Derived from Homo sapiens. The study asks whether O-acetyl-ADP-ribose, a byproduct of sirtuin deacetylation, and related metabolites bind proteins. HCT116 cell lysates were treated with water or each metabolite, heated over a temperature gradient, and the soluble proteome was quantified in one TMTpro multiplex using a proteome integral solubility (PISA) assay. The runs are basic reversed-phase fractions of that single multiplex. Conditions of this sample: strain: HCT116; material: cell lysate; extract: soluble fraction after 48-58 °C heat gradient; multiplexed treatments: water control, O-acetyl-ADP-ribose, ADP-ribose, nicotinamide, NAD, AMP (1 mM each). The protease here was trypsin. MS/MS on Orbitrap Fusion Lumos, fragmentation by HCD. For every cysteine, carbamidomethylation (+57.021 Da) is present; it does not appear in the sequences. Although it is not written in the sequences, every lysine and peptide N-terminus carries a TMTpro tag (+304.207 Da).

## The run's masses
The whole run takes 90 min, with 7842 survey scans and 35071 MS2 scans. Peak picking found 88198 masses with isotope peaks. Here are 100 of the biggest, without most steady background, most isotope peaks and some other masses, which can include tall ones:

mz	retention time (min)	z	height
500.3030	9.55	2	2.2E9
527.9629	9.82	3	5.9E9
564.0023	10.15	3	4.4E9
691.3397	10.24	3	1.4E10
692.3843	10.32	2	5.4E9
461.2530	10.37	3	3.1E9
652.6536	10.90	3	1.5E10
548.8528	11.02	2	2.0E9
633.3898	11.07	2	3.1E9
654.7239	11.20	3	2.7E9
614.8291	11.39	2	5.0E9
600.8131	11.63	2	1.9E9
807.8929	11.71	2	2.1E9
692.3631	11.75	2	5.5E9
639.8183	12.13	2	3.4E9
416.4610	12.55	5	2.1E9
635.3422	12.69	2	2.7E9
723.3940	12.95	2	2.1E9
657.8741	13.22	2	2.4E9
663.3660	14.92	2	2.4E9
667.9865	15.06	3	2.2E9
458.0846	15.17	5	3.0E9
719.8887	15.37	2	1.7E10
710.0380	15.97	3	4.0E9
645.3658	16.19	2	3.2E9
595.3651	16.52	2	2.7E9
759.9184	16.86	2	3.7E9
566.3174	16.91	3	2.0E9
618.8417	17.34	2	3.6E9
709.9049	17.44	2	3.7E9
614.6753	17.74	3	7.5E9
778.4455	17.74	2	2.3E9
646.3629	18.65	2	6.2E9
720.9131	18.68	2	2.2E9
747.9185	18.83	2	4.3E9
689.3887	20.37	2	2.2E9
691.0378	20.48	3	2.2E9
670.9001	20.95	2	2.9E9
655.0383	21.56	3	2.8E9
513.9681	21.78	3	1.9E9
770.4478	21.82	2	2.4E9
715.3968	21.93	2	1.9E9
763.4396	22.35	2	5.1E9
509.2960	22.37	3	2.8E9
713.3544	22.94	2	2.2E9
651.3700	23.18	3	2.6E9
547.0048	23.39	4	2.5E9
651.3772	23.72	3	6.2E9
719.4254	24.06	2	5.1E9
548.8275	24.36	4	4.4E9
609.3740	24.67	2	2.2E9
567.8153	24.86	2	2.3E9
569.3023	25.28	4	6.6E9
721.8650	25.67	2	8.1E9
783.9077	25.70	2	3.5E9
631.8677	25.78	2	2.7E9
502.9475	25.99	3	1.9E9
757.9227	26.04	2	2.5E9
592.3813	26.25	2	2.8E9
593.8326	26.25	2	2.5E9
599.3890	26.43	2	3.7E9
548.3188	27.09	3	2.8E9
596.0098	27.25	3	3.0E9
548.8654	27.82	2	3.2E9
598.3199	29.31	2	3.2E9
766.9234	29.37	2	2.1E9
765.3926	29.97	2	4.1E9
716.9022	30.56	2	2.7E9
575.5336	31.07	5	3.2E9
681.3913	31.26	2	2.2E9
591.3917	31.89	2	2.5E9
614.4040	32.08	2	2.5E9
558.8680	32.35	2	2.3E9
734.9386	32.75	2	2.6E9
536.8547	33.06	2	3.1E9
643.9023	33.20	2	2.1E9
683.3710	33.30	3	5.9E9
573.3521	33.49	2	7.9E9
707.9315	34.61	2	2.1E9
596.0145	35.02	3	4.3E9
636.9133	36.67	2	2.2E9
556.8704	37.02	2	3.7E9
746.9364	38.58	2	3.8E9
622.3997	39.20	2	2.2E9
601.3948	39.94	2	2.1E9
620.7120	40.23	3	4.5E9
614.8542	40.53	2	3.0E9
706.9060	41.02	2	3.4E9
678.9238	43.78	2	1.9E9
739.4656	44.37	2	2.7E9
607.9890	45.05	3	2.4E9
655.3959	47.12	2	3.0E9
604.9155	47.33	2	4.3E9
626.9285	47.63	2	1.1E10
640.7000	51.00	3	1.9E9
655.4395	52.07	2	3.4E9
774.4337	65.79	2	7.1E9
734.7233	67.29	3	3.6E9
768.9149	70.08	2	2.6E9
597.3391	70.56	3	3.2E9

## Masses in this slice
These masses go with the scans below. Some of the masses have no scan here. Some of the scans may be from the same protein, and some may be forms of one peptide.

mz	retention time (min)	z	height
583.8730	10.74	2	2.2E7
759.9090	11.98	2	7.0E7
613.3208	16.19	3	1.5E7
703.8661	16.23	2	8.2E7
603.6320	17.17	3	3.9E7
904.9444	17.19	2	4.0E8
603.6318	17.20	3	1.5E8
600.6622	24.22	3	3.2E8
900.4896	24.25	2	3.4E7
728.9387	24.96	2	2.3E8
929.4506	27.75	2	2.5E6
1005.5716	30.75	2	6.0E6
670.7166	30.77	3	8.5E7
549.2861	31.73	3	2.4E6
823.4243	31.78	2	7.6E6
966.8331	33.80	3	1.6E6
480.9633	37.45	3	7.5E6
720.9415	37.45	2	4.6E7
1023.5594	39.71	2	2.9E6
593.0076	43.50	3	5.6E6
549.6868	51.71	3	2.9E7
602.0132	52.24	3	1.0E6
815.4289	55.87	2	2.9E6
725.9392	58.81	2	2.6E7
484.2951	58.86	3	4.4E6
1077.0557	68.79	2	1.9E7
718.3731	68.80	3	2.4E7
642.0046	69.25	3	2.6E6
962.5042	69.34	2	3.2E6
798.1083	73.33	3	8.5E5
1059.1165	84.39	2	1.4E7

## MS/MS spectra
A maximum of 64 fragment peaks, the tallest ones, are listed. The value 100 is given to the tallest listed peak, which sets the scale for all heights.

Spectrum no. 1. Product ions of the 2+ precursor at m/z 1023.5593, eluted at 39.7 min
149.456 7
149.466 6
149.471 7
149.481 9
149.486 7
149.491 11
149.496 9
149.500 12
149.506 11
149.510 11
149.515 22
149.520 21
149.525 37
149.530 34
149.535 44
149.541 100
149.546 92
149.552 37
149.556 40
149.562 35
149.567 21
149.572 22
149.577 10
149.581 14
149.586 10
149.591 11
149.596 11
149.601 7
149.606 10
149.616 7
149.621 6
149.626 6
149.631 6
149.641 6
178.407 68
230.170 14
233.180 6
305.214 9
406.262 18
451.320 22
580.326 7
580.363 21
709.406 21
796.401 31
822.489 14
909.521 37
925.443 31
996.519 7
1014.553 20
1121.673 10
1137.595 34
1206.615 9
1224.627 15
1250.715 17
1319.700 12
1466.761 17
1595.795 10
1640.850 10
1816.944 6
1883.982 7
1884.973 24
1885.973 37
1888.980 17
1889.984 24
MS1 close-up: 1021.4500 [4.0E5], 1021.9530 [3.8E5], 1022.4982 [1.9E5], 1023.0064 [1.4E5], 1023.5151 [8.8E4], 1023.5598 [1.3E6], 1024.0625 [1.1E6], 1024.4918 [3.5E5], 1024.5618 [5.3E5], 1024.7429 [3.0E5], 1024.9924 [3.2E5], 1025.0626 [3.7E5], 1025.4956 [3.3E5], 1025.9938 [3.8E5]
Candidates: {"TSSTDEVLSLEEK": 0.99}
Source protein: Isoform E47 of Transcription factor E2-alpha (TCF3, P15923-2)
Peak identities:
149.456 7 ?
149.466 6 ?
149.471 7 ?
149.481 9 ?
149.486 7 ?
149.491 11 ?
149.496 9 ?
149.500 12 ?
149.506 11 ?
149.510 11 ?
149.515 22 ?
149.520 21 ?
149.525 37 ?
149.530 34 ?
149.535 44 ?
149.541 100 ?
149.546 92 ?
149.552 37 ?
149.556 40 ?
149.562 35 ?
149.567 21 ?
149.572 22 ?
149.577 10 ?
149.581 14 ?
149.586 10 ?
149.591 11 ?
149.596 11 ?
149.601 7 ?
149.606 10 ?
149.616 7 ?
149.621 6 ?
149.626 6 ?
149.631 6 ?
149.641 6 ?
178.407 68 ?
230.170 14 ?
233.180 6 ?
305.214 9 intact tag
406.262 18 b1
451.320 22 y1
580.326 7 b3
580.363 21 y2
709.406 21 y3
796.401 31 b5
822.489 14 y4
909.521 37 y5
925.443 31 b6
996.519 7 ?
1014.553 20 precursor-H2O++
1121.673 10 y7
1137.595 34 b8
1206.615 9 b9-H2O
1224.627 15 b9
1250.715 17 y8
1319.700 12 b10-H2O
1466.761 17 b11
1595.795 10 b12
1640.850 10 y12
1816.944 6 ?
1883.982 7 ?
1884.973 24 ?
1885.973 37 ?
1888.980 17 ?
1889.984 24 ?

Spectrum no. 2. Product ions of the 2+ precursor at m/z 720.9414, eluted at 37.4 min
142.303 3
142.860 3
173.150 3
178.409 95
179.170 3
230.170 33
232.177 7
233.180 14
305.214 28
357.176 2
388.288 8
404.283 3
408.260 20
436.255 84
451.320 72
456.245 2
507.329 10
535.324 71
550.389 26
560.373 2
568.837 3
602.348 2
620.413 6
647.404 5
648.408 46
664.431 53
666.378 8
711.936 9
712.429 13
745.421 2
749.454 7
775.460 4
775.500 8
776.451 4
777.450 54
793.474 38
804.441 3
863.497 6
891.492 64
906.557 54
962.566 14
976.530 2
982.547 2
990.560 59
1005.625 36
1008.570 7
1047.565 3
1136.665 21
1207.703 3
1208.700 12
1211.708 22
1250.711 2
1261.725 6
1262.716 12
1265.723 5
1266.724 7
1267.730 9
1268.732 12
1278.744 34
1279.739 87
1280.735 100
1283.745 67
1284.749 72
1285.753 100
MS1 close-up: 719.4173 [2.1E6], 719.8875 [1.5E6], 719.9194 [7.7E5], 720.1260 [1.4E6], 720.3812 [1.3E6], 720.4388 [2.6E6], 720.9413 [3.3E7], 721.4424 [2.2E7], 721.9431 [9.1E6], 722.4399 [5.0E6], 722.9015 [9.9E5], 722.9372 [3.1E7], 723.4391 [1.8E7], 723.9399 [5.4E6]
Candidates: {"MVLENVK": 0.99}
Source protein: Small nuclear ribonucleoprotein Sm D2 (SNRPD2, P62316)
Peak identities:
142.303 3 ?
142.860 3 ?
173.150 3 ?
178.409 95 ?
179.170 3 ?
230.170 33 ?
232.177 7 ?
233.180 14 ?
305.214 28 intact tag
357.176 2 internal-LEN
388.288 8 ?
404.283 3 ?
408.260 20 a1
436.255 84 b1
451.320 72 y1
456.245 2 internal-VLEN
507.329 10 a2
535.324 71 b2
550.389 26 y2
560.373 2 ?
568.837 3 ?
602.348 2 ?
620.413 6 a3
647.404 5 y3-NH3
648.408 46 b3
664.431 53 y3
666.378 8 ?
711.936 9 precursor-H2O++
712.429 13 precursor-NH3++
745.421 2 ?
749.454 7 a4
775.460 4 y4-H2O
775.500 8 ?
776.451 4 y4-NH3
777.450 54 b4
793.474 38 y4
804.441 3 ?
863.497 6 a5
891.492 64 b5
906.557 54 y5
962.566 14 a6
976.530 2 ?
982.547 2 ?
990.560 59 b6
1005.625 36 y6
1008.570 7 ?
1047.565 3 ?
1136.665 21 ?
1207.703 3 ?
1208.700 12 ?
1211.708 22 ?
1250.711 2 ?
1261.725 6 ?
1262.716 12 ?
1265.723 5 ?
1266.724 7 ?
1267.730 9 ?
1268.732 12 ?
1278.744 34 ?
1279.739 87 ?
1280.735 100 ?
1283.745 67 ?
1284.749 72 ?
1285.753 100 ?

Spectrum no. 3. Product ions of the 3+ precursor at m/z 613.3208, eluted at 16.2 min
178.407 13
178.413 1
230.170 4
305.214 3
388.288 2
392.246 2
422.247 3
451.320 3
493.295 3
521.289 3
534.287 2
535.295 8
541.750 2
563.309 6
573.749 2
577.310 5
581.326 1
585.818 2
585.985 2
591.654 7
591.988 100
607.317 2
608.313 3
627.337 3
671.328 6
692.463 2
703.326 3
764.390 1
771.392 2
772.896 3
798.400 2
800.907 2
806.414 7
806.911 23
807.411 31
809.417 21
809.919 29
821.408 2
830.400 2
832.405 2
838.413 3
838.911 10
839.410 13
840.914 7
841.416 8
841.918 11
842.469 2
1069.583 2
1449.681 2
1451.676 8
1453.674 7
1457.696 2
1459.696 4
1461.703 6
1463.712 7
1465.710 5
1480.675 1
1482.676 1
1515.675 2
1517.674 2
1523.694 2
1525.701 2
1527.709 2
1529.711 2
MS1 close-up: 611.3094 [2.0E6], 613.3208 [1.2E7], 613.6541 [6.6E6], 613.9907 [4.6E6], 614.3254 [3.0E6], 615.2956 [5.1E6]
Candidates: {"SEM(+15.99)TPEELQK plus a sodium ion in place of a proton (+21.982 Da), site not determined": 0.40}
Source protein: Small nuclear ribonucleoprotein Sm D2 (SNRPD2, P62316), if the peptide is right
Peak identities:
178.407 13 ?
178.413 1 ?
230.170 4 ?
305.214 3 intact tag
388.288 2 ?
392.246 2 b1
422.247 3 ?
451.320 3 y1
493.295 3 a2
521.289 3 b2
534.287 2 ?
535.295 8 y6++
541.750 2 ?
563.309 6 ?
573.749 2 ?
577.310 5 y7-NH3++
581.326 1 ?
585.818 2 y7++
585.985 2 ?
591.654 7 ?
591.988 100 precursor-CH4SO+++
607.317 2 precursor-H2O+++
608.313 3 ?
627.337 3 ?
671.328 6 ?
692.463 2 y3
703.326 3 ?
764.390 1 ?
771.392 2 ?
772.896 3 ?
798.400 2 ?
800.907 2 ?
806.414 7 ?
806.911 23 ?
807.411 31 ?
809.417 21 ?
809.919 29 ?
821.408 2 ?
830.400 2 ?
832.405 2 ?
838.413 3 ?
838.911 10 ?
839.410 13 ?
840.914 7 ?
841.416 8 ?
841.918 11 ?
842.469 2 ?
1069.583 2 y6
1449.681 2 ?
1451.676 8 ?
1453.674 7 ?
1457.696 2 ?
1459.696 4 ?
1461.703 6 ?
1463.712 7 ?
1465.710 5 ?
1480.675 1 ?
1482.676 1 ?
1515.675 2 ?
1517.674 2 ?
1523.694 2 ?
1525.701 2 ?
1527.709 2 ?
1529.711 2 ?

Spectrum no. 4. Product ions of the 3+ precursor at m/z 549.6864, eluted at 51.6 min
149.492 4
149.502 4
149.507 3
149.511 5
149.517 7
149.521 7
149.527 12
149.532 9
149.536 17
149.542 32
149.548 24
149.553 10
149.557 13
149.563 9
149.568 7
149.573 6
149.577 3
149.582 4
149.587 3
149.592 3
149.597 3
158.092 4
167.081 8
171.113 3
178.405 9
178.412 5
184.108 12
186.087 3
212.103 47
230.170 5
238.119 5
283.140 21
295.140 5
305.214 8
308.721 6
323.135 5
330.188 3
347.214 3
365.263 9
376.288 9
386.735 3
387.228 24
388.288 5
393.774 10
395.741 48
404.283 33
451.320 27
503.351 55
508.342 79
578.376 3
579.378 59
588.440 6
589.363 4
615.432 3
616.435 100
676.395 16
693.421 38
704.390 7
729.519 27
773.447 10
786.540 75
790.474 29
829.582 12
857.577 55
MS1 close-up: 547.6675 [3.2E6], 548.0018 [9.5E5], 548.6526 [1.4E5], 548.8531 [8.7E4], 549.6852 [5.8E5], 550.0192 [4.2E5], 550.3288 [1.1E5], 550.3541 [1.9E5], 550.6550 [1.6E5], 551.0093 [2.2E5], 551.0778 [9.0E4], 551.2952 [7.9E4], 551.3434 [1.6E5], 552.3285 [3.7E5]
Candidates: {"VVLLGAPNAGK": 0.99}
Source protein: GTPase Era, mitochondrial (ERAL1, O75616)
Peak identities:
149.492 4 ?
149.502 4 ?
149.507 3 ?
149.511 5 ?
149.517 7 ?
149.521 7 ?
149.527 12 ?
149.532 9 ?
149.536 17 ?
149.542 32 ?
149.548 24 ?
149.553 10 ?
149.557 13 ?
149.563 9 ?
149.568 7 ?
149.573 6 ?
149.577 3 ?
149.582 4 ?
149.587 3 ?
149.592 3 ?
149.597 3 ?
158.092 4 internal-NA-CO
167.081 8 ?
171.113 3 internal-LG
178.405 9 ?
178.412 5 ?
184.108 12 internal-PN-CO
186.087 3 internal-NA
212.103 47 internal-PN
230.170 5 ?
238.119 5 ?
283.140 21 internal-APN
295.140 5 ?
305.214 8 intact tag
308.721 6 ?
323.135 5 ?
330.188 3 ?
347.214 3 y4++
365.263 9 ?
376.288 9 a1
386.735 3 ?
387.228 24 y5-NH3++
388.288 5 ?
393.774 10 ?
395.741 48 y5++
404.283 33 b1
451.320 27 y1
503.351 55 b2
508.342 79 y2
578.376 3 ?
579.378 59 y3
588.440 6 a3
589.363 4 ?
615.432 3 ?
616.435 100 b3
676.395 16 y4-NH3
693.421 38 y4
704.390 7 ?
729.519 27 b4
773.447 10 y5-NH3
786.540 75 b5
790.474 29 y5
829.582 12 a6
857.577 55 b6

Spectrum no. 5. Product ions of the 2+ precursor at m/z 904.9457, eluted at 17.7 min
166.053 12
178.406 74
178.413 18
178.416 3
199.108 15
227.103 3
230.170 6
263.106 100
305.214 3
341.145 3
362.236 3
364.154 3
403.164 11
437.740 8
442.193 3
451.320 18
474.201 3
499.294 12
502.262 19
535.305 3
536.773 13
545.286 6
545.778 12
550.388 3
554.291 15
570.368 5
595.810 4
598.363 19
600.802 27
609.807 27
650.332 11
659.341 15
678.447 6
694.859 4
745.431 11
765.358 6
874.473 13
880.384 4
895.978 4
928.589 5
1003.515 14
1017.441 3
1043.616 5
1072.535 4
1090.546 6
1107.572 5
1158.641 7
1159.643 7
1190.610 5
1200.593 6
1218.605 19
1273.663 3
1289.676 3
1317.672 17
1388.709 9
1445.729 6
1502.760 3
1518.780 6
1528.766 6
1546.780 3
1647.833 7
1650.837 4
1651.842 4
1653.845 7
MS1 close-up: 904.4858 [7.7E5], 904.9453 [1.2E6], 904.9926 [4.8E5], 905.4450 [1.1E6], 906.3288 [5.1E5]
Candidates: {"GHVFEESQVAGTPM(+15.99)": 0.99}
Source protein: Elongation factor 2 (EEF2, P13639)
Peak identities:
166.053 12 y1
178.406 74 ?
178.413 18 ?
178.416 3 ?
199.108 15 y2-CH4SO
227.103 3 ?
230.170 6 ?
263.106 100 y2
305.214 3 intact tag
341.145 3 ?
362.236 3 b1
364.154 3 y3
403.164 11 y4-H2O
437.740 8 ?
442.193 3 ?
451.320 18 ?
474.201 3 y5-H2O
499.294 12 b2
502.262 19 ?
535.305 3 ?
536.773 13 b7-H2O++
545.286 6 ?
545.778 12 b7++
550.388 3 ?
554.291 15 ?
570.368 5 a3
595.810 4 ?
598.363 19 b3
600.802 27 b8-H2O++
609.807 27 b8++
650.332 11 b9-H2O++
659.341 15 b9++
678.447 6 ?
694.859 4 b10++
745.431 11 b4
765.358 6 ?
874.473 13 b5
880.384 4 ?
895.978 4 ?
928.589 5 ?
1003.515 14 b6
1017.441 3 ?
1043.616 5 ?
1072.535 4 b7-H2O
1090.546 6 b7
1107.572 5 ?
1158.641 7 ?
1159.643 7 ?
1190.610 5 a8
1200.593 6 b8-H2O
1218.605 19 b8
1273.663 3 ?
1289.676 3 a9
1317.672 17 b9
1388.709 9 b10
1445.729 6 b11
1502.760 3 ?
1518.780 6 a12
1528.766 6 b12-H2O
1546.780 3 b12
1647.833 7 ?
1650.837 4 ?
1651.842 4 ?
1653.845 7 ?

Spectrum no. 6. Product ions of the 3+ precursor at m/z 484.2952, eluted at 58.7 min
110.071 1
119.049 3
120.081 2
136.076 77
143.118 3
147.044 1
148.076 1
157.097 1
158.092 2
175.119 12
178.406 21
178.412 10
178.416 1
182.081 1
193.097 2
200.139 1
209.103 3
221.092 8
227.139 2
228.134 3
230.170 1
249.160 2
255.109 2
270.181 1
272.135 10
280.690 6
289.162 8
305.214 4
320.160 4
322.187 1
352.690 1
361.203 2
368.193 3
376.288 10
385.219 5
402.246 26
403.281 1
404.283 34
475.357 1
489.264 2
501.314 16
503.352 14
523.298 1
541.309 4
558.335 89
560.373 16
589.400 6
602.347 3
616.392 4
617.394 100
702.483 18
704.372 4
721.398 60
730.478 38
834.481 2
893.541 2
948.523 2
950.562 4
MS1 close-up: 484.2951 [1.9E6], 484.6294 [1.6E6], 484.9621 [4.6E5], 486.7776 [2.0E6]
Candidates: {"VVGGIYGVLNR": 0.99}
Source protein: Elongation factor 2 (EEF2, P13639)
Peak identities:
110.071 1 ?
119.049 3 ?
120.081 2 ?
136.076 77 immonium Y
143.118 3 ?
147.044 1 ?
148.076 1 ?
157.097 1 internal-VG
158.092 2 y1-NH3
175.119 12 y1
178.406 21 ?
178.412 10 ?
178.416 1 ?
182.081 1 ?
193.097 2 internal-YG-CO
200.139 1 internal-LN-CO
209.103 3 ?
221.092 8 internal-YG
227.139 2 ?
228.134 3 internal-LN
230.170 1 ?
249.160 2 ?
255.109 2 ?
270.181 1 internal-GVL
272.135 10 y2-NH3
280.690 6 ?
289.162 8 y2
305.214 4 intact tag
320.160 4 internal-YGV
322.187 1 ?
352.690 1 y6-NH3++
361.203 2 y6++
368.193 3 ?
376.288 10 a1
385.219 5 y3-NH3
402.246 26 y3
403.281 1 ?
404.283 34 b1
475.357 1 a2
489.264 2 ?
501.314 16 y4
503.352 14 b2
523.298 1 ?
541.309 4 y5-NH3
558.335 89 y5
560.373 16 b3
589.400 6 a4
602.347 3 ?
616.392 4 ?
617.394 100 b4
702.483 18 a5
704.372 4 y6-NH3
721.398 60 y6
730.478 38 b5
834.481 2 y7
893.541 2 b6
948.523 2 y9
950.562 4 b7

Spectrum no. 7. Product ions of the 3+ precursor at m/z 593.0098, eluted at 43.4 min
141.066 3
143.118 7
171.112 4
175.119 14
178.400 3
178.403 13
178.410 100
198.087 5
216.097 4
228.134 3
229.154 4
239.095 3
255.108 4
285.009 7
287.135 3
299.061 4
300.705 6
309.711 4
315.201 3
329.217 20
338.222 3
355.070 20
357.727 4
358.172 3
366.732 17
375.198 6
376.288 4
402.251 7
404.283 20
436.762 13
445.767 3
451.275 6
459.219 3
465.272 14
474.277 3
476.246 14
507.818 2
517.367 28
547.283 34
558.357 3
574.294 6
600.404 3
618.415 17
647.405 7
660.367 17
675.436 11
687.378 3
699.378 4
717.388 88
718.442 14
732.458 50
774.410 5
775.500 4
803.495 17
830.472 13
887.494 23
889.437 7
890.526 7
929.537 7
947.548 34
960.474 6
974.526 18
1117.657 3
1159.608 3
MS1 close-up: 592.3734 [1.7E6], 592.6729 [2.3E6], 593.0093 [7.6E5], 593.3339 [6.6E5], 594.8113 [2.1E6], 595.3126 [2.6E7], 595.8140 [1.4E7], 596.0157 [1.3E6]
Candidates: {"VITGGASGLGLATAER": 0.99}
Source protein: 3-hydroxyacyl-CoA dehydrogenase type-2 (HSD17B10, Q99714)
Peak identities:
141.066 3 ?
143.118 7 internal-GL-CO
171.112 4 internal-GL
175.119 14 y1
178.400 3 ?
178.403 13 ?
178.410 100 ?
198.087 5 internal-TGG-H2O
216.097 4 internal-TGG
228.134 3 internal-GLG
229.154 4 ?
239.095 3 ?
255.108 4 ?
285.009 7 ?
287.135 3 y2-NH3
299.061 4 ?
300.705 6 ?
309.711 4 ?
315.201 3 ?
329.217 20 ?
338.222 3 ?
355.070 20 ?
357.727 4 ?
358.172 3 y3-NH3
366.732 17 ?
375.198 6 y3
376.288 4 a1
402.251 7 ?
404.283 20 b1
436.762 13 ?
445.767 3 ?
451.275 6 ?
459.219 3 y4-NH3
465.272 14 ?
474.277 3 ?
476.246 14 y4
507.818 2 ?
517.367 28 b2
547.283 34 y5
558.357 3 ?
574.294 6 ?
600.404 3 b3-H2O
618.415 17 b3
647.405 7 ?
660.367 17 y6
675.436 11 b4
687.378 3 y15++
699.378 4 y7-H2O
717.388 88 y7
718.442 14 ?
732.458 50 b5
774.410 5 ?
775.500 4 a6
803.495 17 b6
830.472 13 y8
887.494 23 y9
889.437 7 ?
890.526 7 b7
929.537 7 b8-H2O
947.548 34 b8
960.474 6 ?
974.526 18 y10
1117.657 3 b10
1159.608 3 y13

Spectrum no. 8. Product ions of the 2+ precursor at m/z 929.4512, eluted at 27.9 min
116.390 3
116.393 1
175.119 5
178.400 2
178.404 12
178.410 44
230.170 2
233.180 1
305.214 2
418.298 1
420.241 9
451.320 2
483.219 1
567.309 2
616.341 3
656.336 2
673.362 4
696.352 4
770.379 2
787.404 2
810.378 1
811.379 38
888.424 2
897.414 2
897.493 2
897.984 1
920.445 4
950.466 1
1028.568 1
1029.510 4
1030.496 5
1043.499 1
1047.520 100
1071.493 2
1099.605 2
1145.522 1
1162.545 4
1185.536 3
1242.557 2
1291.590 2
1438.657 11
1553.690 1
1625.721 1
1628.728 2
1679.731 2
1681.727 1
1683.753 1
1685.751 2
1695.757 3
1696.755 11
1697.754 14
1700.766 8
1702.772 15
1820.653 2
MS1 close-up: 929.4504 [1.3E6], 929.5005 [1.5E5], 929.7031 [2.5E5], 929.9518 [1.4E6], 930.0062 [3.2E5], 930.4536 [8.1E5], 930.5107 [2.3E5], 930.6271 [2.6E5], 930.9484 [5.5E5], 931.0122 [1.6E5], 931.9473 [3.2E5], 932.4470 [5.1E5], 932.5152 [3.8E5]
Candidates: {"DFEDPYNGPGSSLR": 0.99}
Source protein: SH2 domain-containing adapter protein B (SHB, Q15464)
Peak identities:
116.390 3 ?
116.393 1 ?
175.119 5 y1
178.400 2 ?
178.404 12 ?
178.410 44 ?
230.170 2 ?
233.180 1 ?
305.214 2 intact tag
418.298 1 ?
420.241 9 b1
451.320 2 ?
483.219 1 ?
567.309 2 b2
616.341 3 y6
656.336 2 y7-NH3
673.362 4 y7
696.352 4 b3
770.379 2 y8-NH3
787.404 2 y8
810.378 1 ?
811.379 38 b4
888.424 2 ?
897.414 2 ?
897.493 2 ?
897.984 1 ?
920.445 4 precursor-H2O++
950.466 1 y9
1028.568 1 ?
1029.510 4 y10-H2O
1030.496 5 y10-NH3
1043.499 1 a6
1047.520 100 y10
1071.493 2 b6
1099.605 2 ?
1145.522 1 y11-NH3
1162.545 4 y11
1185.536 3 b7
1242.557 2 b8
1291.590 2 y12
1438.657 11 y13
1553.690 1 ?
1625.721 1 ?
1628.728 2 ?
1679.731 2 ?
1681.727 1 ?
1683.753 1 ?
1685.751 2 ?
1695.757 3 ?
1696.755 11 ?
1697.754 14 ?
1700.766 8 ?
1702.772 15 ?
1820.653 2 ?

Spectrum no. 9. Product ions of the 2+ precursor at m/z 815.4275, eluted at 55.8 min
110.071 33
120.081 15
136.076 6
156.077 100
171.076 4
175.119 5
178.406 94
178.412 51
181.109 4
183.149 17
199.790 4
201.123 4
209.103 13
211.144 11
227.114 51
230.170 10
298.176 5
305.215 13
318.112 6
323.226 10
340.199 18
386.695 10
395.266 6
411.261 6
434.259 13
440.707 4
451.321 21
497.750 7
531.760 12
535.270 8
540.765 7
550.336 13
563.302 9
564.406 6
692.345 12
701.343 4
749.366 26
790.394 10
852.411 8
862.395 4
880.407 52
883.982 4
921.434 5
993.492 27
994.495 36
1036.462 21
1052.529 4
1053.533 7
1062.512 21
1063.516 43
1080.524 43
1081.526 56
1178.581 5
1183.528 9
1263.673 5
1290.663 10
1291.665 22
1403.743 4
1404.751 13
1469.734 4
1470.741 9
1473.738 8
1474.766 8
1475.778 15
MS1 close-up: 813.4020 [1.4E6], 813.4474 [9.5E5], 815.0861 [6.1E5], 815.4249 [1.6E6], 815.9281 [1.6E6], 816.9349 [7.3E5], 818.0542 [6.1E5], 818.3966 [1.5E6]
Candidates: {"EEEGMLSPILAH": 0.99}
Source protein: AP-1 complex subunit mu-1 (AP1M1, Q9BXS5)
Peak identities:
110.071 33 immonium H
120.081 15 ?
136.076 6 ?
156.077 100 y1
171.076 4 ?
175.119 5 ?
178.406 94 ?
178.412 51 ?
181.109 4 ?
183.149 17 internal-PI-CO
199.790 4 ?
201.123 4 internal-LS
209.103 13 y2-H2O
211.144 11 internal-PI
227.114 51 y2
230.170 10 ?
298.176 5 internal-LSP
305.215 13 intact tag
318.112 6 internal-EGM
323.226 10 ?
340.199 18 y3
386.695 10 ?
395.266 6 internal-PILA
411.261 6 internal-LSPI
434.259 13 b1
440.707 4 ?
451.321 21 ?
497.750 7 ?
531.760 12 ?
535.270 8 ?
540.765 7 ?
550.336 13 y5
563.302 9 b2
564.406 6 ?
692.345 12 b3
701.343 4 ?
749.366 26 b4
790.394 10 ?
852.411 8 a5
862.395 4 b5-H2O
880.407 52 b5
883.982 4 ?
921.434 5 ?
993.492 27 b6
994.495 36 ?
1036.462 21 ?
1052.529 4 a7
1053.533 7 ?
1062.512 21 b7-H2O
1063.516 43 ?
1080.524 43 b7
1081.526 56 b7 isotope
1178.581 5 y11-H2O
1183.528 9 ?
1263.673 5 ?
1290.663 10 b9
1291.665 22 ?
1403.743 4 b10
1404.751 13 ?
1469.734 4 ?
1470.741 9 ?
1473.738 8 ?
1474.766 8 ?
1475.778 15 ?

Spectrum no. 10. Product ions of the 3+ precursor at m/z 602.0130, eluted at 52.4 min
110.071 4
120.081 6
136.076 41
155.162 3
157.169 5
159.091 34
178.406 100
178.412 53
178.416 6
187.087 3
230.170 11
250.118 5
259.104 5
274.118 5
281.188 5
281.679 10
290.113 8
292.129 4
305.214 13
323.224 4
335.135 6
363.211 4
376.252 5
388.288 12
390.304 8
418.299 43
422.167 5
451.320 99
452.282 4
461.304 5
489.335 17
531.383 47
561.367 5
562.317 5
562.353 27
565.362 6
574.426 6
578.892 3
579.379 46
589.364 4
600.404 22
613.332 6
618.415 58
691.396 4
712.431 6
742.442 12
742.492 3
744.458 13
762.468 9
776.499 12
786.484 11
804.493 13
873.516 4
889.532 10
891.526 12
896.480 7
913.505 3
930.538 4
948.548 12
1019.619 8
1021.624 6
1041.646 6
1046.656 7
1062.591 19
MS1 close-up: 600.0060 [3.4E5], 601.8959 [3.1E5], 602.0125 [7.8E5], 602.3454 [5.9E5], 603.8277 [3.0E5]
Candidates: {"LISWSGNYQK": 0.99}
Source protein: Echinoderm microtubule-associated protein-like 1 (EML1, O00423)
Peak identities:
110.071 4 ?
120.081 6 ?
136.076 41 immonium Y
155.162 3 ?
157.169 5 ?
159.091 34 immonium W
178.406 100 ?
178.412 53 ?
178.416 6 ?
187.087 3 ?
230.170 11 ?
250.118 5 ?
259.104 5 internal-SGN
274.118 5 internal-SW
281.188 5 ?
281.679 10 y2-NH3++
290.113 8 ?
292.129 4 internal-YQ
305.214 13 intact tag
323.224 4 ?
335.135 6 internal-GNY
363.211 4 y3-NH3++
376.252 5 ?
388.288 12 ?
390.304 8 a1
418.299 43 b1
422.167 5 internal-SGNY
451.320 99 y1
452.282 4 ?
461.304 5 ?
489.335 17 ?
531.383 47 b2
561.367 5 y2-H2O
562.317 5 ?
562.353 27 y2-NH3
565.362 6 ?
574.426 6 ?
578.892 3 ?
579.379 46 y2
589.364 4 ?
600.404 22 b3-H2O
613.332 6 ?
618.415 58 b3
691.396 4 ?
712.431 6 ?
742.442 12 y3
742.492 3 ?
744.458 13 ?
762.468 9 ?
776.499 12 a4
786.484 11 b4-H2O
804.493 13 b4
873.516 4 b5-H2O
889.532 10 ?
891.526 12 b5
896.480 7 y5-NH3
913.505 3 y5
930.538 4 b6-H2O
948.548 12 b6
1019.619 8 ?
1021.624 6 ?
1041.646 6 ?
1046.656 7 ?
1062.591 19 b7

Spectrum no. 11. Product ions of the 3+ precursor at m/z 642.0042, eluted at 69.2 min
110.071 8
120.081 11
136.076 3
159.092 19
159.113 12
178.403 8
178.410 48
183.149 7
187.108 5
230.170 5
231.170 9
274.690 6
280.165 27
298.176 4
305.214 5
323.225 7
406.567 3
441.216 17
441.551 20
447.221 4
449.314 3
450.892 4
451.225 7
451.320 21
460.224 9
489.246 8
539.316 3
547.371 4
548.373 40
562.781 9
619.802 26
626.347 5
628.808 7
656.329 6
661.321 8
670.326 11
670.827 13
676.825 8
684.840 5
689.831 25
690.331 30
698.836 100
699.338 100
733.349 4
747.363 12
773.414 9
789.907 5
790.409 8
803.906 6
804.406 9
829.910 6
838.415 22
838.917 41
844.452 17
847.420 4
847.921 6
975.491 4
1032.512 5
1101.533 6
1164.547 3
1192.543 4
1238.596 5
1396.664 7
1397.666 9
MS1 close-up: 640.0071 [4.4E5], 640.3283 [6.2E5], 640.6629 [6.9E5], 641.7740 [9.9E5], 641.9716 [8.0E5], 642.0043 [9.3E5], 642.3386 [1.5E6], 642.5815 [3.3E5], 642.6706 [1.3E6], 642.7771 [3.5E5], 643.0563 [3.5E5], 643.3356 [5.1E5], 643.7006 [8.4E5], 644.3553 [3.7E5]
Candidates: {"REEEEFNTGPLSVL": 0.99}
Source protein: Small nuclear ribonucleoprotein Sm D2 (SNRPD2, P62316)
Peak identities:
110.071 8 ?
120.081 11 immonium F
136.076 3 ?
159.092 19 ?
159.113 12 ?
178.403 8 ?
178.410 48 ?
183.149 7 ?
187.108 5 ?
230.170 5 ?
231.170 9 y2
274.690 6 ?
280.165 27 internal-PLS-H2O
298.176 4 internal-PLS
305.214 5 intact tag
323.225 7 ?
406.567 3 ?
441.216 17 ?
441.551 20 ?
447.221 4 ?
449.314 3 ?
450.892 4 ?
451.225 7 ?
451.320 21 ?
460.224 9 ?
489.246 8 b5++
539.316 3 ?
547.371 4 ?
548.373 40 ?
562.781 9 b6++
619.802 26 b7++
626.347 5 ?
628.808 7 ?
656.329 6 ?
661.321 8 b8-H2O++
670.326 11 b8++
670.827 13 b8++ isotope
676.825 8 ?
684.840 5 ?
689.831 25 b9-H2O++
690.331 30 b9-H2O++ isotope
698.836 100 b9++
699.338 100 b9++ isotope
733.349 4 ?
747.363 12 b10++
773.414 9 ?
789.907 5 ?
790.409 8 ?
803.906 6 b11++
804.406 9 b11++ isotope
829.910 6 ?
838.415 22 b12-H2O++
838.917 41 b12-H2O++ isotope
844.452 17 ?
847.420 4 b12++
847.921 6 b12++ isotope
975.491 4 ?
1032.512 5 ?
1101.533 6 ?
1164.547 3 ?
1192.543 4 ?
1238.596 5 b7
1396.664 7 b9
1397.666 9 b9 isotope

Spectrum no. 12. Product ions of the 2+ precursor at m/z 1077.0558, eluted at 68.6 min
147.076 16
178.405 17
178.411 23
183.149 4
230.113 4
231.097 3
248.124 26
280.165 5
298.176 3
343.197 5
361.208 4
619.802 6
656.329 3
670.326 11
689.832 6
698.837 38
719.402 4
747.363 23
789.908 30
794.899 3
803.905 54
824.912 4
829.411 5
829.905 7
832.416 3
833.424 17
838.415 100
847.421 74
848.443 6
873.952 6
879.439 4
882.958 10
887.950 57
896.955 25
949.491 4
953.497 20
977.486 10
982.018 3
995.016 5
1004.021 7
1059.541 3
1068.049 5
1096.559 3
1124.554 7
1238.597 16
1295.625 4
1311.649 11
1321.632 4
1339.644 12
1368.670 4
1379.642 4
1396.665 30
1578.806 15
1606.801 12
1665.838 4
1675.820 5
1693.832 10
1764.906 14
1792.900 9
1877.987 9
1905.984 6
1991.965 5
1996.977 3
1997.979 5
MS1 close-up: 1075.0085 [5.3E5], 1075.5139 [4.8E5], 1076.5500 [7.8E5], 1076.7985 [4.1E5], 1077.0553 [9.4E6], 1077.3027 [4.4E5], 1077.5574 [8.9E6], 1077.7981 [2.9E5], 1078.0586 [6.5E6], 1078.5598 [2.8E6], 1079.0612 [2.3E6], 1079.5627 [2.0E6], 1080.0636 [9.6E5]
Compared with scan 11, this peptide measures about 229.11 Da heavier. Shared peaks include scan 11's b7, b8++, b9, b9++, b10++, b11++ and b12++.
Candidates: {"REEEEFNTGPLSVLTQ": 0.99}
Source protein: Small nuclear ribonucleoprotein Sm D2 (SNRPD2, P62316)
Peak identities:
147.076 16 y1
178.405 17 ?
178.411 23 ?
183.149 4 ?
230.113 4 y2-H2O
231.097 3 y2-NH3
248.124 26 y2
280.165 5 internal-PLS-H2O
298.176 3 internal-PLS
343.197 5 y3-H2O
361.208 4 y3
619.802 6 ?
656.329 3 ?
670.326 11 b8++
689.832 6 b9-H2O++
698.837 38 b9++
719.402 4 b3
747.363 23 b10++
789.908 30 ?
794.899 3 b11-H2O++
803.905 54 b11++
824.912 4 ?
829.411 5 ?
829.905 7 ?
832.416 3 ?
833.424 17 ?
838.415 100 b12-H2O++
847.421 74 b12++
848.443 6 b4
873.952 6 ?
879.439 4 ?
882.958 10 ?
887.950 57 b13-H2O++
896.955 25 b13++
949.491 4 a5
953.497 20 b14++
977.486 10 b5
982.018 3 ?
995.016 5 b15-H2O++
1004.021 7 b15++
1059.541 3 ?
1068.049 5 precursor-H2O++
1096.559 3 a6
1124.554 7 b6
1238.597 16 b7
1295.625 4 ?
1311.649 11 a8
1321.632 4 b8-H2O
1339.644 12 b8
1368.670 4 a9
1379.642 4 b9-NH3
1396.665 30 b9
1578.806 15 a11
1606.801 12 b11
1665.838 4 a12
1675.820 5 b12-H2O
1693.832 10 b12
1764.906 14 a13
1792.900 9 b13
1877.987 9 a14
1905.984 6 b14
1991.965 5 ?
1996.977 3 ?
1997.979 5 ?

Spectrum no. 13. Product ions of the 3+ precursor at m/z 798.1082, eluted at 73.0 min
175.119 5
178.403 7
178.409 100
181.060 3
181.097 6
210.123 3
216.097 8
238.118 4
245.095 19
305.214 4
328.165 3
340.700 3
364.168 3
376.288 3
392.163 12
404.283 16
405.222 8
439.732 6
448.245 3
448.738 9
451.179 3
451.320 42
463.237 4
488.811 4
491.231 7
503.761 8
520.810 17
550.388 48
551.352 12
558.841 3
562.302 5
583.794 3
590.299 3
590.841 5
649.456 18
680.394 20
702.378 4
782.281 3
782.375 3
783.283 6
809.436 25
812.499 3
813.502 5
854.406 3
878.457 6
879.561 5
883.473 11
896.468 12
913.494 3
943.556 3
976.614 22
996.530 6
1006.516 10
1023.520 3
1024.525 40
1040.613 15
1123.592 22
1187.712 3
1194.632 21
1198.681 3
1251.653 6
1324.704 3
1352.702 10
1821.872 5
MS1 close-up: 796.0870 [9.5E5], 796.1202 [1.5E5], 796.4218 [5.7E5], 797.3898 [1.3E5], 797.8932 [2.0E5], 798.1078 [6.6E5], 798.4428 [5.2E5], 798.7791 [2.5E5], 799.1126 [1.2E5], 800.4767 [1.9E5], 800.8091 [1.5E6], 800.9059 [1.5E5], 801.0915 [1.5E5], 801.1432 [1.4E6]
Candidates: {"VFEESQVAGTPM(+15.99)FVVK": 0.99}
Source protein: Elongation factor 2 (EEF2, P13639)
Peak identities:
175.119 5 ?
178.403 7 ?
178.409 100 ?
181.060 3 ?
181.097 6 ?
210.123 3 ?
216.097 8 internal-SQ
238.118 4 ?
245.095 19 internal-PM(+15.99)
305.214 4 intact tag
328.165 3 ?
340.700 3 ?
364.168 3 ?
376.288 3 a1
392.163 12 internal-PM(+15.99)F
404.283 16 b1
405.222 8 ?
439.732 6 ?
448.245 3 ?
448.738 9 ?
451.179 3 ?
451.320 42 y1
463.237 4 ?
488.811 4 y6-CH4SO++
491.231 7 internal-PM(+15.99)FV
503.761 8 ?
520.810 17 y6++
550.388 48 y2
551.352 12 b2
558.841 3 ?
562.302 5 ?
583.794 3 ?
590.299 3 internal-PM(+15.99)FVV
590.841 5 y8-H2O++
649.456 18 y3
680.394 20 b3
702.378 4 ?
782.281 3 ?
782.375 3 ?
783.283 6 ?
809.436 25 b4
812.499 3 ?
813.502 5 ?
854.406 3 ?
878.457 6 b5-H2O
879.561 5 y5-CH4SO
883.473 11 ?
896.468 12 b5
913.494 3 ?
943.556 3 y5
976.614 22 y6-CH4SO
996.530 6 a6
1006.516 10 b6-H2O
1023.520 3 ?
1024.525 40 b6
1040.613 15 y6
1123.592 22 b7
1187.712 3 ?
1194.632 21 b8
1198.681 3 y8
1251.653 6 b9
1324.704 3 a10
1352.702 10 b10
1821.872 5 ?

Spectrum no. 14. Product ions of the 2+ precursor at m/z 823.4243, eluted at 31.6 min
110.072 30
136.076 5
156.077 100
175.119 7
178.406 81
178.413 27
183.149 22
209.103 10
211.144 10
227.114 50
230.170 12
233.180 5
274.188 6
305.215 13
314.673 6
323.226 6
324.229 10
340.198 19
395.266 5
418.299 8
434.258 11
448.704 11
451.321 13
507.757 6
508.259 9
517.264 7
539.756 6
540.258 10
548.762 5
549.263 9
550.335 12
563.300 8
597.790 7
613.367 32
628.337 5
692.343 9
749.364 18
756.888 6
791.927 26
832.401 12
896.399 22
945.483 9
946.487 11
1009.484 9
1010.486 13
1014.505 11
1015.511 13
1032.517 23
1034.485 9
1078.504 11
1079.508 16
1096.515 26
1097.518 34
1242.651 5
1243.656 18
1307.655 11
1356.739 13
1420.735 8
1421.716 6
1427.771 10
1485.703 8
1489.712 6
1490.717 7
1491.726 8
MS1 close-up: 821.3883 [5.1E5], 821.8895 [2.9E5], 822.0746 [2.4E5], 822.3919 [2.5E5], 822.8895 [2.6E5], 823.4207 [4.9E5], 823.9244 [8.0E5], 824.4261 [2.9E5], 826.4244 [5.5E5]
Compared with scan 9, the neutral mass is about 15.99 Da heavier. Shared peaks include that scan's b1, b2, b3, b4, y1, y2, y3 and y5. Moved by the same mass: that scan's b5 to 896.40, b6 to 1009.48, b7 to 1096.52.
Candidates: {"EEEGM(+15.99)LSPILAH": 0.99}
Source protein: AP-1 complex subunit mu-1 (AP1M1, Q9BXS5)
Peak identities:
110.072 30 immonium H
136.076 5 ?
156.077 100 y1
175.119 7 ?
178.406 81 ?
178.413 27 ?
183.149 22 ?
209.103 10 y2-H2O
211.144 10 ?
227.114 50 y2
230.170 12 ?
233.180 5 ?
274.188 6 ?
305.215 13 intact tag
314.673 6 ?
323.226 6 ?
324.229 10 internal-PIL
340.198 19 y3
395.266 5 internal-PILA
418.299 8 ?
434.258 11 b1
448.704 11 ?
451.321 13 ?
507.757 6 ?
508.259 9 ?
517.264 7 ?
539.756 6 ?
540.258 10 ?
548.762 5 ?
549.263 9 ?
550.335 12 y5
563.300 8 b2
597.790 7 y11-H2O++
613.367 32 ?
628.337 5 ?
692.343 9 b3
749.364 18 b4
756.888 6 ?
791.927 26 ?
832.401 12 b5-CH4SO
896.399 22 b5
945.483 9 b6-CH4SO
946.487 11 ?
1009.484 9 b6
1010.486 13 ?
1014.505 11 ?
1015.511 13 ?
1032.517 23 b7-CH4SO
1034.485 9 ?
1078.504 11 b7-H2O
1079.508 16 ?
1096.515 26 b7
1097.518 34 b7 isotope
1242.651 5 b9-CH4SO
1243.656 18 ?
1307.655 11 ?
1356.739 13 ?
1420.735 8 ?
1421.716 6 ?
1427.771 10 ?
1485.703 8 ?
1489.712 6 ?
1490.717 7 ?
1491.726 8 ?

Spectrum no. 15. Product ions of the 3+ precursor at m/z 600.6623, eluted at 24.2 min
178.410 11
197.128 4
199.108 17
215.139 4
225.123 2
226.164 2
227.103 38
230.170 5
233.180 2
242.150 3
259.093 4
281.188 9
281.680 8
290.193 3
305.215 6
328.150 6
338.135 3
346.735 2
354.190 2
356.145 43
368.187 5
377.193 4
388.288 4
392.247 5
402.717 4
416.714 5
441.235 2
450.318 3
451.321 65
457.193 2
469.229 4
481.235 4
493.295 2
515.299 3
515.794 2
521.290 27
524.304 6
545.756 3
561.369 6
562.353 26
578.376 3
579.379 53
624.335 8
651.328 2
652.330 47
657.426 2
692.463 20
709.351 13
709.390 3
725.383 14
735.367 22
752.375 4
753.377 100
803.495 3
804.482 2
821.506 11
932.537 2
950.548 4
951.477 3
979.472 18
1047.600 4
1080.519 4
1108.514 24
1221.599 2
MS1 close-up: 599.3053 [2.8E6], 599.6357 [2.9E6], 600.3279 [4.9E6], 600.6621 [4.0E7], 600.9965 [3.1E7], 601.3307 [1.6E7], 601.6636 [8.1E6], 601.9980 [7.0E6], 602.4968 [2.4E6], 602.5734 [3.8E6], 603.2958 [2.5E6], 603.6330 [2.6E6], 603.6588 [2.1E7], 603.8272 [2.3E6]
Candidates: {"SEMTPEELQK": 0.99}
Source protein: Small nuclear ribonucleoprotein Sm D2 (SNRPD2, P62316)
Peak identities:
178.410 11 ?
197.128 4 ?
199.108 17 internal-TP
215.139 4 ?
225.123 2 ?
226.164 2 y1++
227.103 38 internal-PE
230.170 5 ?
233.180 2 ?
242.150 3 internal-LQ
259.093 4 internal-EE
281.188 9 ?
281.680 8 y2-NH3++
290.193 3 y2++
305.215 6 intact tag
328.150 6 internal-TPE
338.135 3 internal-PEE-H2O
346.735 2 y3++
354.190 2 ?
356.145 43 internal-PEE
368.187 5 ?
377.193 4 ?
388.288 4 ?
392.247 5 b1
402.717 4 ?
416.714 5 ?
441.235 2 ?
450.318 3 ?
451.321 65 y1
457.193 2 internal-TPEE
469.229 4 internal-PEEL
481.235 4 ?
493.295 2 a2
515.299 3 y6-H2O++
515.794 2 y6-NH3++
521.290 27 b2
524.304 6 y6++
545.756 3 ?
561.369 6 y2-H2O
562.353 26 y2-NH3
578.376 3 ?
579.379 53 y2
624.335 8 a3
651.328 2 ?
652.330 47 b3
657.426 2 ?
692.463 20 y3
709.351 13 ?
709.390 3 ?
725.383 14 a4
735.367 22 b4-H2O
752.375 4 ?
753.377 100 b4
803.495 3 y4-H2O
804.482 2 y4-NH3
821.506 11 y4
932.537 2 y5-H2O
950.548 4 y5
951.477 3 a6
979.472 18 b6
1047.600 4 y6
1080.519 4 a7
1108.514 24 b7
1221.599 2 b8

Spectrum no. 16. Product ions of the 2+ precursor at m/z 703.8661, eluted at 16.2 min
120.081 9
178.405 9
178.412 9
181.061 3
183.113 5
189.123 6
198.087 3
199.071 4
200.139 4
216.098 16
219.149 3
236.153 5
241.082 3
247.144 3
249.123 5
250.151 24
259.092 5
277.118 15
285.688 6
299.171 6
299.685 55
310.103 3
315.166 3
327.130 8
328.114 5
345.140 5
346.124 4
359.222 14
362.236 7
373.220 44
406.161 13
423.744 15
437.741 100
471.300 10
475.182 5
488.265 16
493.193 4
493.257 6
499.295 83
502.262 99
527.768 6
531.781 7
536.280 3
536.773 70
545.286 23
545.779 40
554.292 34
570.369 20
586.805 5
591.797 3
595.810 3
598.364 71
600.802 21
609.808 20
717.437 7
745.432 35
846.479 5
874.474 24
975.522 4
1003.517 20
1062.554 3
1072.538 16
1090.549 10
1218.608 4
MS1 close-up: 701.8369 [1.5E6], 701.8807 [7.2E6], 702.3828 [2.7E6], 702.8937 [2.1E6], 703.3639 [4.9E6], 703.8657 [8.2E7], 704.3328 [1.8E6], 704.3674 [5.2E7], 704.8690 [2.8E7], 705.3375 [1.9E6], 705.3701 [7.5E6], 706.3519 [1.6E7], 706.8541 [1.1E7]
Against scan 5, this peptide measures about 402.16 Da lighter. The peaks in common include scan 5's b3, b4, b5, b6, b7, b7++, b8 and b8++.
Candidates: {"GHVFEESQVA": 0.99}
Source protein: Elongation factor 2 (EEF2, P13639)
Peak identities:
120.081 9 immonium F
178.405 9 ?
178.412 9 ?
181.061 3 ?
183.113 5 ?
189.123 6 y2
198.087 3 internal-SQ-H2O
199.071 4 ?
200.139 4 ?
216.098 16 internal-SQ
219.149 3 internal-VF-CO
236.153 5 ?
241.082 3 internal-EE-H2O
247.144 3 internal-VF
249.123 5 internal-FE-CO
250.151 24 ?
259.092 5 internal-EE
277.118 15 internal-FE
285.688 6 ?
299.171 6 y3-H2O
299.685 55 ?
310.103 3 ?
315.166 3 internal-SQV
327.130 8 internal-ESQ-H2O
328.114 5 internal-EES-H2O
345.140 5 internal-ESQ
346.124 4 internal-EES
359.222 14 ?
362.236 7 b1
373.220 44 ?
406.161 13 internal-FEE
423.744 15 ?
437.741 100 b5++
471.300 10 a2
475.182 5 ?
488.265 16 ?
493.193 4 internal-FEES
493.257 6 b6-H2O++
499.295 83 b2
502.262 99 b6++
527.768 6 ?
531.781 7 ?
536.280 3 ?
536.773 70 b7-H2O++
545.286 23 ?
545.779 40 b7++
554.292 34 ?
570.369 20 a3
586.805 5 ?
591.797 3 ?
595.810 3 ?
598.364 71 b3
600.802 21 b8-H2O++
609.808 20 b8++
717.437 7 a4
745.432 35 b4
846.479 5 a5
874.474 24 b5
975.522 4 a6
1003.517 20 b6
1062.554 3 a7
1072.538 16 b7-H2O
1090.549 10 b7
1218.608 4 b8

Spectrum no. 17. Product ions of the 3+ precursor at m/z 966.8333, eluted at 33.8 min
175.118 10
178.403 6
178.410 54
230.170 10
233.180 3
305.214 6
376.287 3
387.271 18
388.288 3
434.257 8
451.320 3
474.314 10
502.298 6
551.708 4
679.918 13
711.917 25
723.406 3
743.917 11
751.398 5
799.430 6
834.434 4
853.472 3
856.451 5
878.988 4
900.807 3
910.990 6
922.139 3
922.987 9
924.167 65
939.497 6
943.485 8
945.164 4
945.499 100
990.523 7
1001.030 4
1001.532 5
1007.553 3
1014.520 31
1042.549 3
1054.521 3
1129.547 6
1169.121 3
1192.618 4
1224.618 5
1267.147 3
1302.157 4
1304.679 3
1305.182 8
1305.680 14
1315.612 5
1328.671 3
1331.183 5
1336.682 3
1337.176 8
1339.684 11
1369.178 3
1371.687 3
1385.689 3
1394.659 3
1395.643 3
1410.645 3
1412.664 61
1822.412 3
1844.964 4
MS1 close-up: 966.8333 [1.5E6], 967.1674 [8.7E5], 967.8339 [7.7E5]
Candidates: {"EGM(+15.99)LM(+15.99)GVKPGEDASGPAEDLVR": 0.99}
Source protein: Rab11 family-interacting protein 1 (RAB11FIP1, Q6WKZ4)
Peak identities:
175.118 10 y1
178.403 6 ?
178.410 54 ?
230.170 10 ?
233.180 3 ?
305.214 6 intact tag
376.287 3 ?
387.271 18 y3
388.288 3 ?
434.257 8 b1
451.320 3 ?
474.314 10 ?
502.298 6 y4
551.708 4 ?
679.918 13 ?
711.917 25 ?
723.406 3 a4
743.917 11 b8++
751.398 5 b4
799.430 6 y7
834.434 4 b5-CH4SO
853.472 3 ?
856.451 5 y8
878.988 4 ?
900.807 3 ?
910.990 6 ?
922.139 3 ?
922.987 9 y15++
924.167 65 ?
939.497 6 ?
943.485 8 y9
945.164 4 ?
945.499 100 precursor-CH4SO+++
990.523 7 b7-CH4SO
1001.030 4 y17++
1001.532 5 y17++ isotope
1007.553 3 ?
1014.520 31 y10
1042.549 3 ?
1054.521 3 b7
1129.547 6 y11
1169.121 3 ?
1192.618 4 ?
1224.618 5 ?
1267.147 3 ?
1302.157 4 ?
1304.679 3 ?
1305.182 8 ?
1305.680 14 ?
1315.612 5 y13
1328.671 3 ?
1331.183 5 ?
1336.682 3 ?
1337.176 8 ?
1339.684 11 ?
1369.178 3 ?
1371.687 3 ?
1385.689 3 ?
1394.659 3 y14-H2O
1395.643 3 y14-NH3
1410.645 3 ?
1412.664 61 y14
1822.412 3 ?
1844.964 4 y15

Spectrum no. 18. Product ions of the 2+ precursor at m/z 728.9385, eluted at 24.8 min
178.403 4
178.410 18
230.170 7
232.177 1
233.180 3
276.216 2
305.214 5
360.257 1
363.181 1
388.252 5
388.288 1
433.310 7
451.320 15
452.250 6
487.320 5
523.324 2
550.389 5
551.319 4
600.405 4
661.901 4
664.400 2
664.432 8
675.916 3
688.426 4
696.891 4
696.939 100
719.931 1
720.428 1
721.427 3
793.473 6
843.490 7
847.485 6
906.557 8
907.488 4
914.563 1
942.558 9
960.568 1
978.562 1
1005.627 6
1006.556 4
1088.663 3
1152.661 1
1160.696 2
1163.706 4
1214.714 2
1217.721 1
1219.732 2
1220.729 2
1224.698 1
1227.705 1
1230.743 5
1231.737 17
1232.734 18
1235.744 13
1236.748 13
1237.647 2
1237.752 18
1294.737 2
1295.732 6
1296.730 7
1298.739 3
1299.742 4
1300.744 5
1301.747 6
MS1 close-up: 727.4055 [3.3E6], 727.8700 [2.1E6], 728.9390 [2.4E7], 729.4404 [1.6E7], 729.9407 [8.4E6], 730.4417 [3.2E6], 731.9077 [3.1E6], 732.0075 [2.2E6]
Against scan 2, this peptide measures about 15.99 Da heavier. Recurring here: that scan's y1, y2, y3, y4, y5 and y6. Shifted by that mass: scan 2's b1 to 452.25, b2 to 551.32, b3 to 664.40, b5 to 907.49, b6 to 1006.56.
Candidates: {"M(+15.99)VLENVK": 0.99}
Source protein: Small nuclear ribonucleoprotein Sm D2 (SNRPD2, P62316)
Peak identities:
178.403 4 ?
178.410 18 ?
230.170 7 ?
232.177 1 ?
233.180 3 ?
276.216 2 ?
305.214 5 intact tag
360.257 1 ?
363.181 1 ?
388.252 5 ?
388.288 1 ?
433.310 7 y1-H2O
451.320 15 y1
452.250 6 b1
487.320 5 b2-CH4SO
523.324 2 a2
550.389 5 y2
551.319 4 b2
600.405 4 b3-CH4SO
661.901 4 ?
664.400 2 b3
664.432 8 y3
675.916 3 ?
688.426 4 ?
696.891 4 ?
696.939 100 precursor-CH4SO++
719.931 1 precursor-H2O++
720.428 1 precursor-NH3++
721.427 3 ?
793.473 6 y4
843.490 7 b5-CH4SO
847.485 6 ?
906.557 8 y5
907.488 4 b5
914.563 1 ?
942.558 9 b6-CH4SO
960.568 1 ?
978.562 1 a6
1005.627 6 y6
1006.556 4 b6
1088.663 3 ?
1152.661 1 ?
1160.696 2 ?
1163.706 4 ?
1214.714 2 ?
1217.721 1 ?
1219.732 2 ?
1220.729 2 ?
1224.698 1 ?
1227.705 1 ?
1230.743 5 ?
1231.737 17 ?
1232.734 18 ?
1235.744 13 ?
1236.748 13 ?
1237.647 2 ?
1237.752 18 ?
1294.737 2 ?
1295.732 6 ?
1296.730 7 ?
1298.739 3 ?
1299.742 4 ?
1300.744 5 ?
1301.747 6 ?

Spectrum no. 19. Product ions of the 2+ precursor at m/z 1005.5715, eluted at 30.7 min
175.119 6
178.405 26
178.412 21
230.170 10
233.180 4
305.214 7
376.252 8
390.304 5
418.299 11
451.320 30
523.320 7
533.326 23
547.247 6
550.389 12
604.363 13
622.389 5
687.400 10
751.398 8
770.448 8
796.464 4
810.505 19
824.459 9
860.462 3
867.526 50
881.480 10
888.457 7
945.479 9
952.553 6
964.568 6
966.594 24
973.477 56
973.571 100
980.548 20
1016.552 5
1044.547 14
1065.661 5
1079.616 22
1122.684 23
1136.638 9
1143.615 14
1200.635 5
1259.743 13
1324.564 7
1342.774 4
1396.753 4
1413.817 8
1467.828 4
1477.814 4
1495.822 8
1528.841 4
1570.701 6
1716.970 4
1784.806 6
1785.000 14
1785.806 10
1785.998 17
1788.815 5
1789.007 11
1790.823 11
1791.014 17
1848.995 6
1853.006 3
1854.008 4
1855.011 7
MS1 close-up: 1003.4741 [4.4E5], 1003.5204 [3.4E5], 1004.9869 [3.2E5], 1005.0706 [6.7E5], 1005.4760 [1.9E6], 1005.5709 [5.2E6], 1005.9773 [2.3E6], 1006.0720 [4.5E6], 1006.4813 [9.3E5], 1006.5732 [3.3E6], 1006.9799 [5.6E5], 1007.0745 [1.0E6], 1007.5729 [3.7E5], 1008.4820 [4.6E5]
Candidates: {"IDAM(+15.99)HGVVGPYVK": 0.99}
Source protein: Phosphoglucomutase-1 (PGM1, P36871)
Peak identities:
175.119 6 ?
178.405 26 ?
178.412 21 ?
230.170 10 ?
233.180 4 ?
305.214 7 intact tag
376.252 8 ?
390.304 5 a1
418.299 11 b1
451.320 30 y1
523.320 7 ?
533.326 23 b2
547.247 6 ?
550.389 12 y2
604.363 13 b3
622.389 5 ?
687.400 10 b4-CH4SO
751.398 8 b4
770.448 8 ?
796.464 4 ?
810.505 19 y4
824.459 9 b5-CH4SO
860.462 3 a5
867.526 50 y5
881.480 10 b6-CH4SO
888.457 7 b5
945.479 9 b6
952.553 6 ?
964.568 6 ?
966.594 24 y6
973.477 56 ?
973.571 100 precursor-CH4SO++
980.548 20 b7-CH4SO
1016.552 5 a7
1044.547 14 b7
1065.661 5 y7
1079.616 22 b8-CH4SO
1122.684 23 y8
1136.638 9 b9-CH4SO
1143.615 14 b8
1200.635 5 b9
1259.743 13 y9
1324.564 7 ?
1342.774 4 y10-CH4SO
1396.753 4 b11-CH4SO
1413.817 8 y11-CH4SO
1467.828 4 ?
1477.814 4 y11
1495.822 8 b12-CH4SO
1528.841 4 y12-CH4SO
1570.701 6 ?
1716.970 4 ?
1784.806 6 ?
1785.000 14 ?
1785.806 10 ?
1785.998 17 ?
1788.815 5 ?
1789.007 11 ?
1790.823 11 ?
1791.014 17 ?
1848.995 6 ?
1853.006 3 ?
1854.008 4 ?
1855.011 7 ?

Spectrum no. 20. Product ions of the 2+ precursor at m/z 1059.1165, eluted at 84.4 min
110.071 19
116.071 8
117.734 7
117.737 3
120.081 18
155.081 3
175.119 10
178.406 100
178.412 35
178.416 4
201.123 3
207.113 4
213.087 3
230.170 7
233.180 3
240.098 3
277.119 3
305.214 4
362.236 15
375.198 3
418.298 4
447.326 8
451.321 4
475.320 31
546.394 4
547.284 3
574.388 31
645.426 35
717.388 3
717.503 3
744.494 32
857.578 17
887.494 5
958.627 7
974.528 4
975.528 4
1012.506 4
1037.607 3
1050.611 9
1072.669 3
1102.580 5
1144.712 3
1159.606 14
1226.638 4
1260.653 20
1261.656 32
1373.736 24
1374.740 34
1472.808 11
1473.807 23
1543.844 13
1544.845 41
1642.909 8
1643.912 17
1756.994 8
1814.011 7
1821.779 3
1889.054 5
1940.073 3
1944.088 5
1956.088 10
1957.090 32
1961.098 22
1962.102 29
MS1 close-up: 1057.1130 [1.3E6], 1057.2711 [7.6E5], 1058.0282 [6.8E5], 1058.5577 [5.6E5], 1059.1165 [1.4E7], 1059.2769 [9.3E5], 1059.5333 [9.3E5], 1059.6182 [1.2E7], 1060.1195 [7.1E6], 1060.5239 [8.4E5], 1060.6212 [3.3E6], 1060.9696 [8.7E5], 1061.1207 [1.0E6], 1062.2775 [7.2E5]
Against scan 7, the neutral mass is about 340.21 Da heavier. The peaks in common include that scan's y1, y3, y5, y7, y9, y10 and y13. Shifted by that mass: that scan's b1 to 744.49 (b5 here), b2 to 857.58 (b6 here), b3 to 958.63 (b7 here), b5 to 1072.67 (b9 here).
Candidates: {"GLVAVITGGASGLGLATAER": 0.99}
Source protein: 3-hydroxyacyl-CoA dehydrogenase type-2 (HSD17B10, Q99714)
Peak identities:
110.071 19 ?
116.071 8 ?
117.734 7 ?
117.737 3 ?
120.081 18 ?
155.081 3 ?
175.119 10 y1
178.406 100 ?
178.412 35 ?
178.416 4 ?
201.123 3 ?
207.113 4 ?
213.087 3 ?
230.170 7 ?
233.180 3 ?
240.098 3 ?
277.119 3 ?
305.214 4 intact tag
362.236 15 b1
375.198 3 y3
418.298 4 ?
447.326 8 a2
451.321 4 ?
475.320 31 b2
546.394 4 a3
547.284 3 y5
574.388 31 b3
645.426 35 b4
717.388 3 y7
717.503 3 ?
744.494 32 b5
857.578 17 b6
887.494 5 y9
958.627 7 b7
974.528 4 y10
975.528 4 y10 isotope
1012.506 4 ?
1037.607 3 ?
1050.611 9 precursor-NH3++
1072.669 3 b9
1102.580 5 y12
1144.712 3 ?
1159.606 14 y13
1226.638 4 ?
1260.653 20 y14
1261.656 32 ?
1373.736 24 y15
1374.740 34 y15 isotope
1472.808 11 y16
1473.807 23 ?
1543.844 13 y17
1544.845 41 ?
1642.909 8 y18
1643.912 17 ?
1756.994 8 ?
1814.011 7 ?
1821.779 3 ?
1889.054 5 ?
1940.073 3 ?
1944.088 5 ?
1956.088 10 ?
1957.090 32 ?
1961.098 22 ?
1962.102 29 ?

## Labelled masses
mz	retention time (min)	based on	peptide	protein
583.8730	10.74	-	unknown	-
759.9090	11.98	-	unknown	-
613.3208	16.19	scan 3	SEM(+15.99)TPEELQK, carrying a sodium ion in place of a proton (+21.982 Da) at an undetermined site (only a guess)	SNRPD2, if the peptide is right
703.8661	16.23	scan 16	GHVFEESQVA	EEF2
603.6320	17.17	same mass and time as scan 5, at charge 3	GHVFEESQVAGTPM(+15.99)	EEF2
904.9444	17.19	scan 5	GHVFEESQVAGTPM(+15.99)	EEF2
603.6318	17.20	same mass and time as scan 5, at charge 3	GHVFEESQVAGTPM(+15.99)	EEF2
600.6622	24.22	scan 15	SEMTPEELQK	SNRPD2
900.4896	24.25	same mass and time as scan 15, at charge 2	SEMTPEELQK	SNRPD2
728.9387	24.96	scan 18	M(+15.99)VLENVK	SNRPD2
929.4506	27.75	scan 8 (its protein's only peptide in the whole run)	DFEDPYNGPGSSLR	SHB (rests on one peptide)
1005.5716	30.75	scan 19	IDAM(+15.99)HGVVGPYVK	PGM1
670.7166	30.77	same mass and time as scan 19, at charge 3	IDAM(+15.99)HGVVGPYVK	PGM1
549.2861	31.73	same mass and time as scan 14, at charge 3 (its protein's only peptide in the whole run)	EEEGM(+15.99)LSPILAH	AP1M1 (rests on one peptide)
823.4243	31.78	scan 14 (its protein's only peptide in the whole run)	EEEGM(+15.99)LSPILAH	AP1M1 (rests on one peptide)
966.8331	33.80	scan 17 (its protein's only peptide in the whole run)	EGM(+15.99)LM(+15.99)GVKPGEDASGPAEDLVR	RAB11FIP1 (rests on one peptide)
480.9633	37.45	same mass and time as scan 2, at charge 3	MVLENVK	SNRPD2
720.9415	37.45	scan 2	MVLENVK	SNRPD2
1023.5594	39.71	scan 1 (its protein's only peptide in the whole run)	TSSTDEVLSLEEK	TCF3 (rests on one peptide)
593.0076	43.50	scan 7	VITGGASGLGLATAER	HSD17B10
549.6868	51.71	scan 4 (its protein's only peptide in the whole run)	VVLLGAPNAGK	ERAL1 (rests on one peptide)
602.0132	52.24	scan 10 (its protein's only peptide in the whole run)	LISWSGNYQK	EML1 (rests on one peptide)
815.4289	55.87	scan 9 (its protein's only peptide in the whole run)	EEEGMLSPILAH	AP1M1 (rests on one peptide)
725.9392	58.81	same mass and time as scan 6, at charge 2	VVGGIYGVLNR	EEF2
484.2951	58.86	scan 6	VVGGIYGVLNR	EEF2
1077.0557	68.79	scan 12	REEEEFNTGPLSVLTQ	SNRPD2
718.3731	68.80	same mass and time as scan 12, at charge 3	REEEEFNTGPLSVLTQ	SNRPD2
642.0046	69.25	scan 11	REEEEFNTGPLSVL	SNRPD2
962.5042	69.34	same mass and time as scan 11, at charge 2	REEEEFNTGPLSVL	SNRPD2
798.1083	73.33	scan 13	VFEESQVAGTPM(+15.99)FVVK	EEF2
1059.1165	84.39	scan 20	GLVAVITGGASGLGLATAER	HSD17B10

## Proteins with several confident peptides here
- Scans 2, 11, 12, 15 and 18: 4 peptides of Small nuclear ribonucleoprotein Sm D2 (SNRPD2, P62316). These scans cover residues 9-34 and 65-71 of its 118 residues. Scan 3 may belong here too.
- Scans 5, 6, 13 and 16: 4 peptides of Elongation factor 2 (EEF2, P13639). These scans cover residues 755-765 and 768-785 of its 858 residues.
- Scans 7 and 20: 2 peptides of 3-hydroxyacyl-CoA dehydrogenase type-2 (HSD17B10, Q99714). These scans cover residues 10-29 of its 261 residues.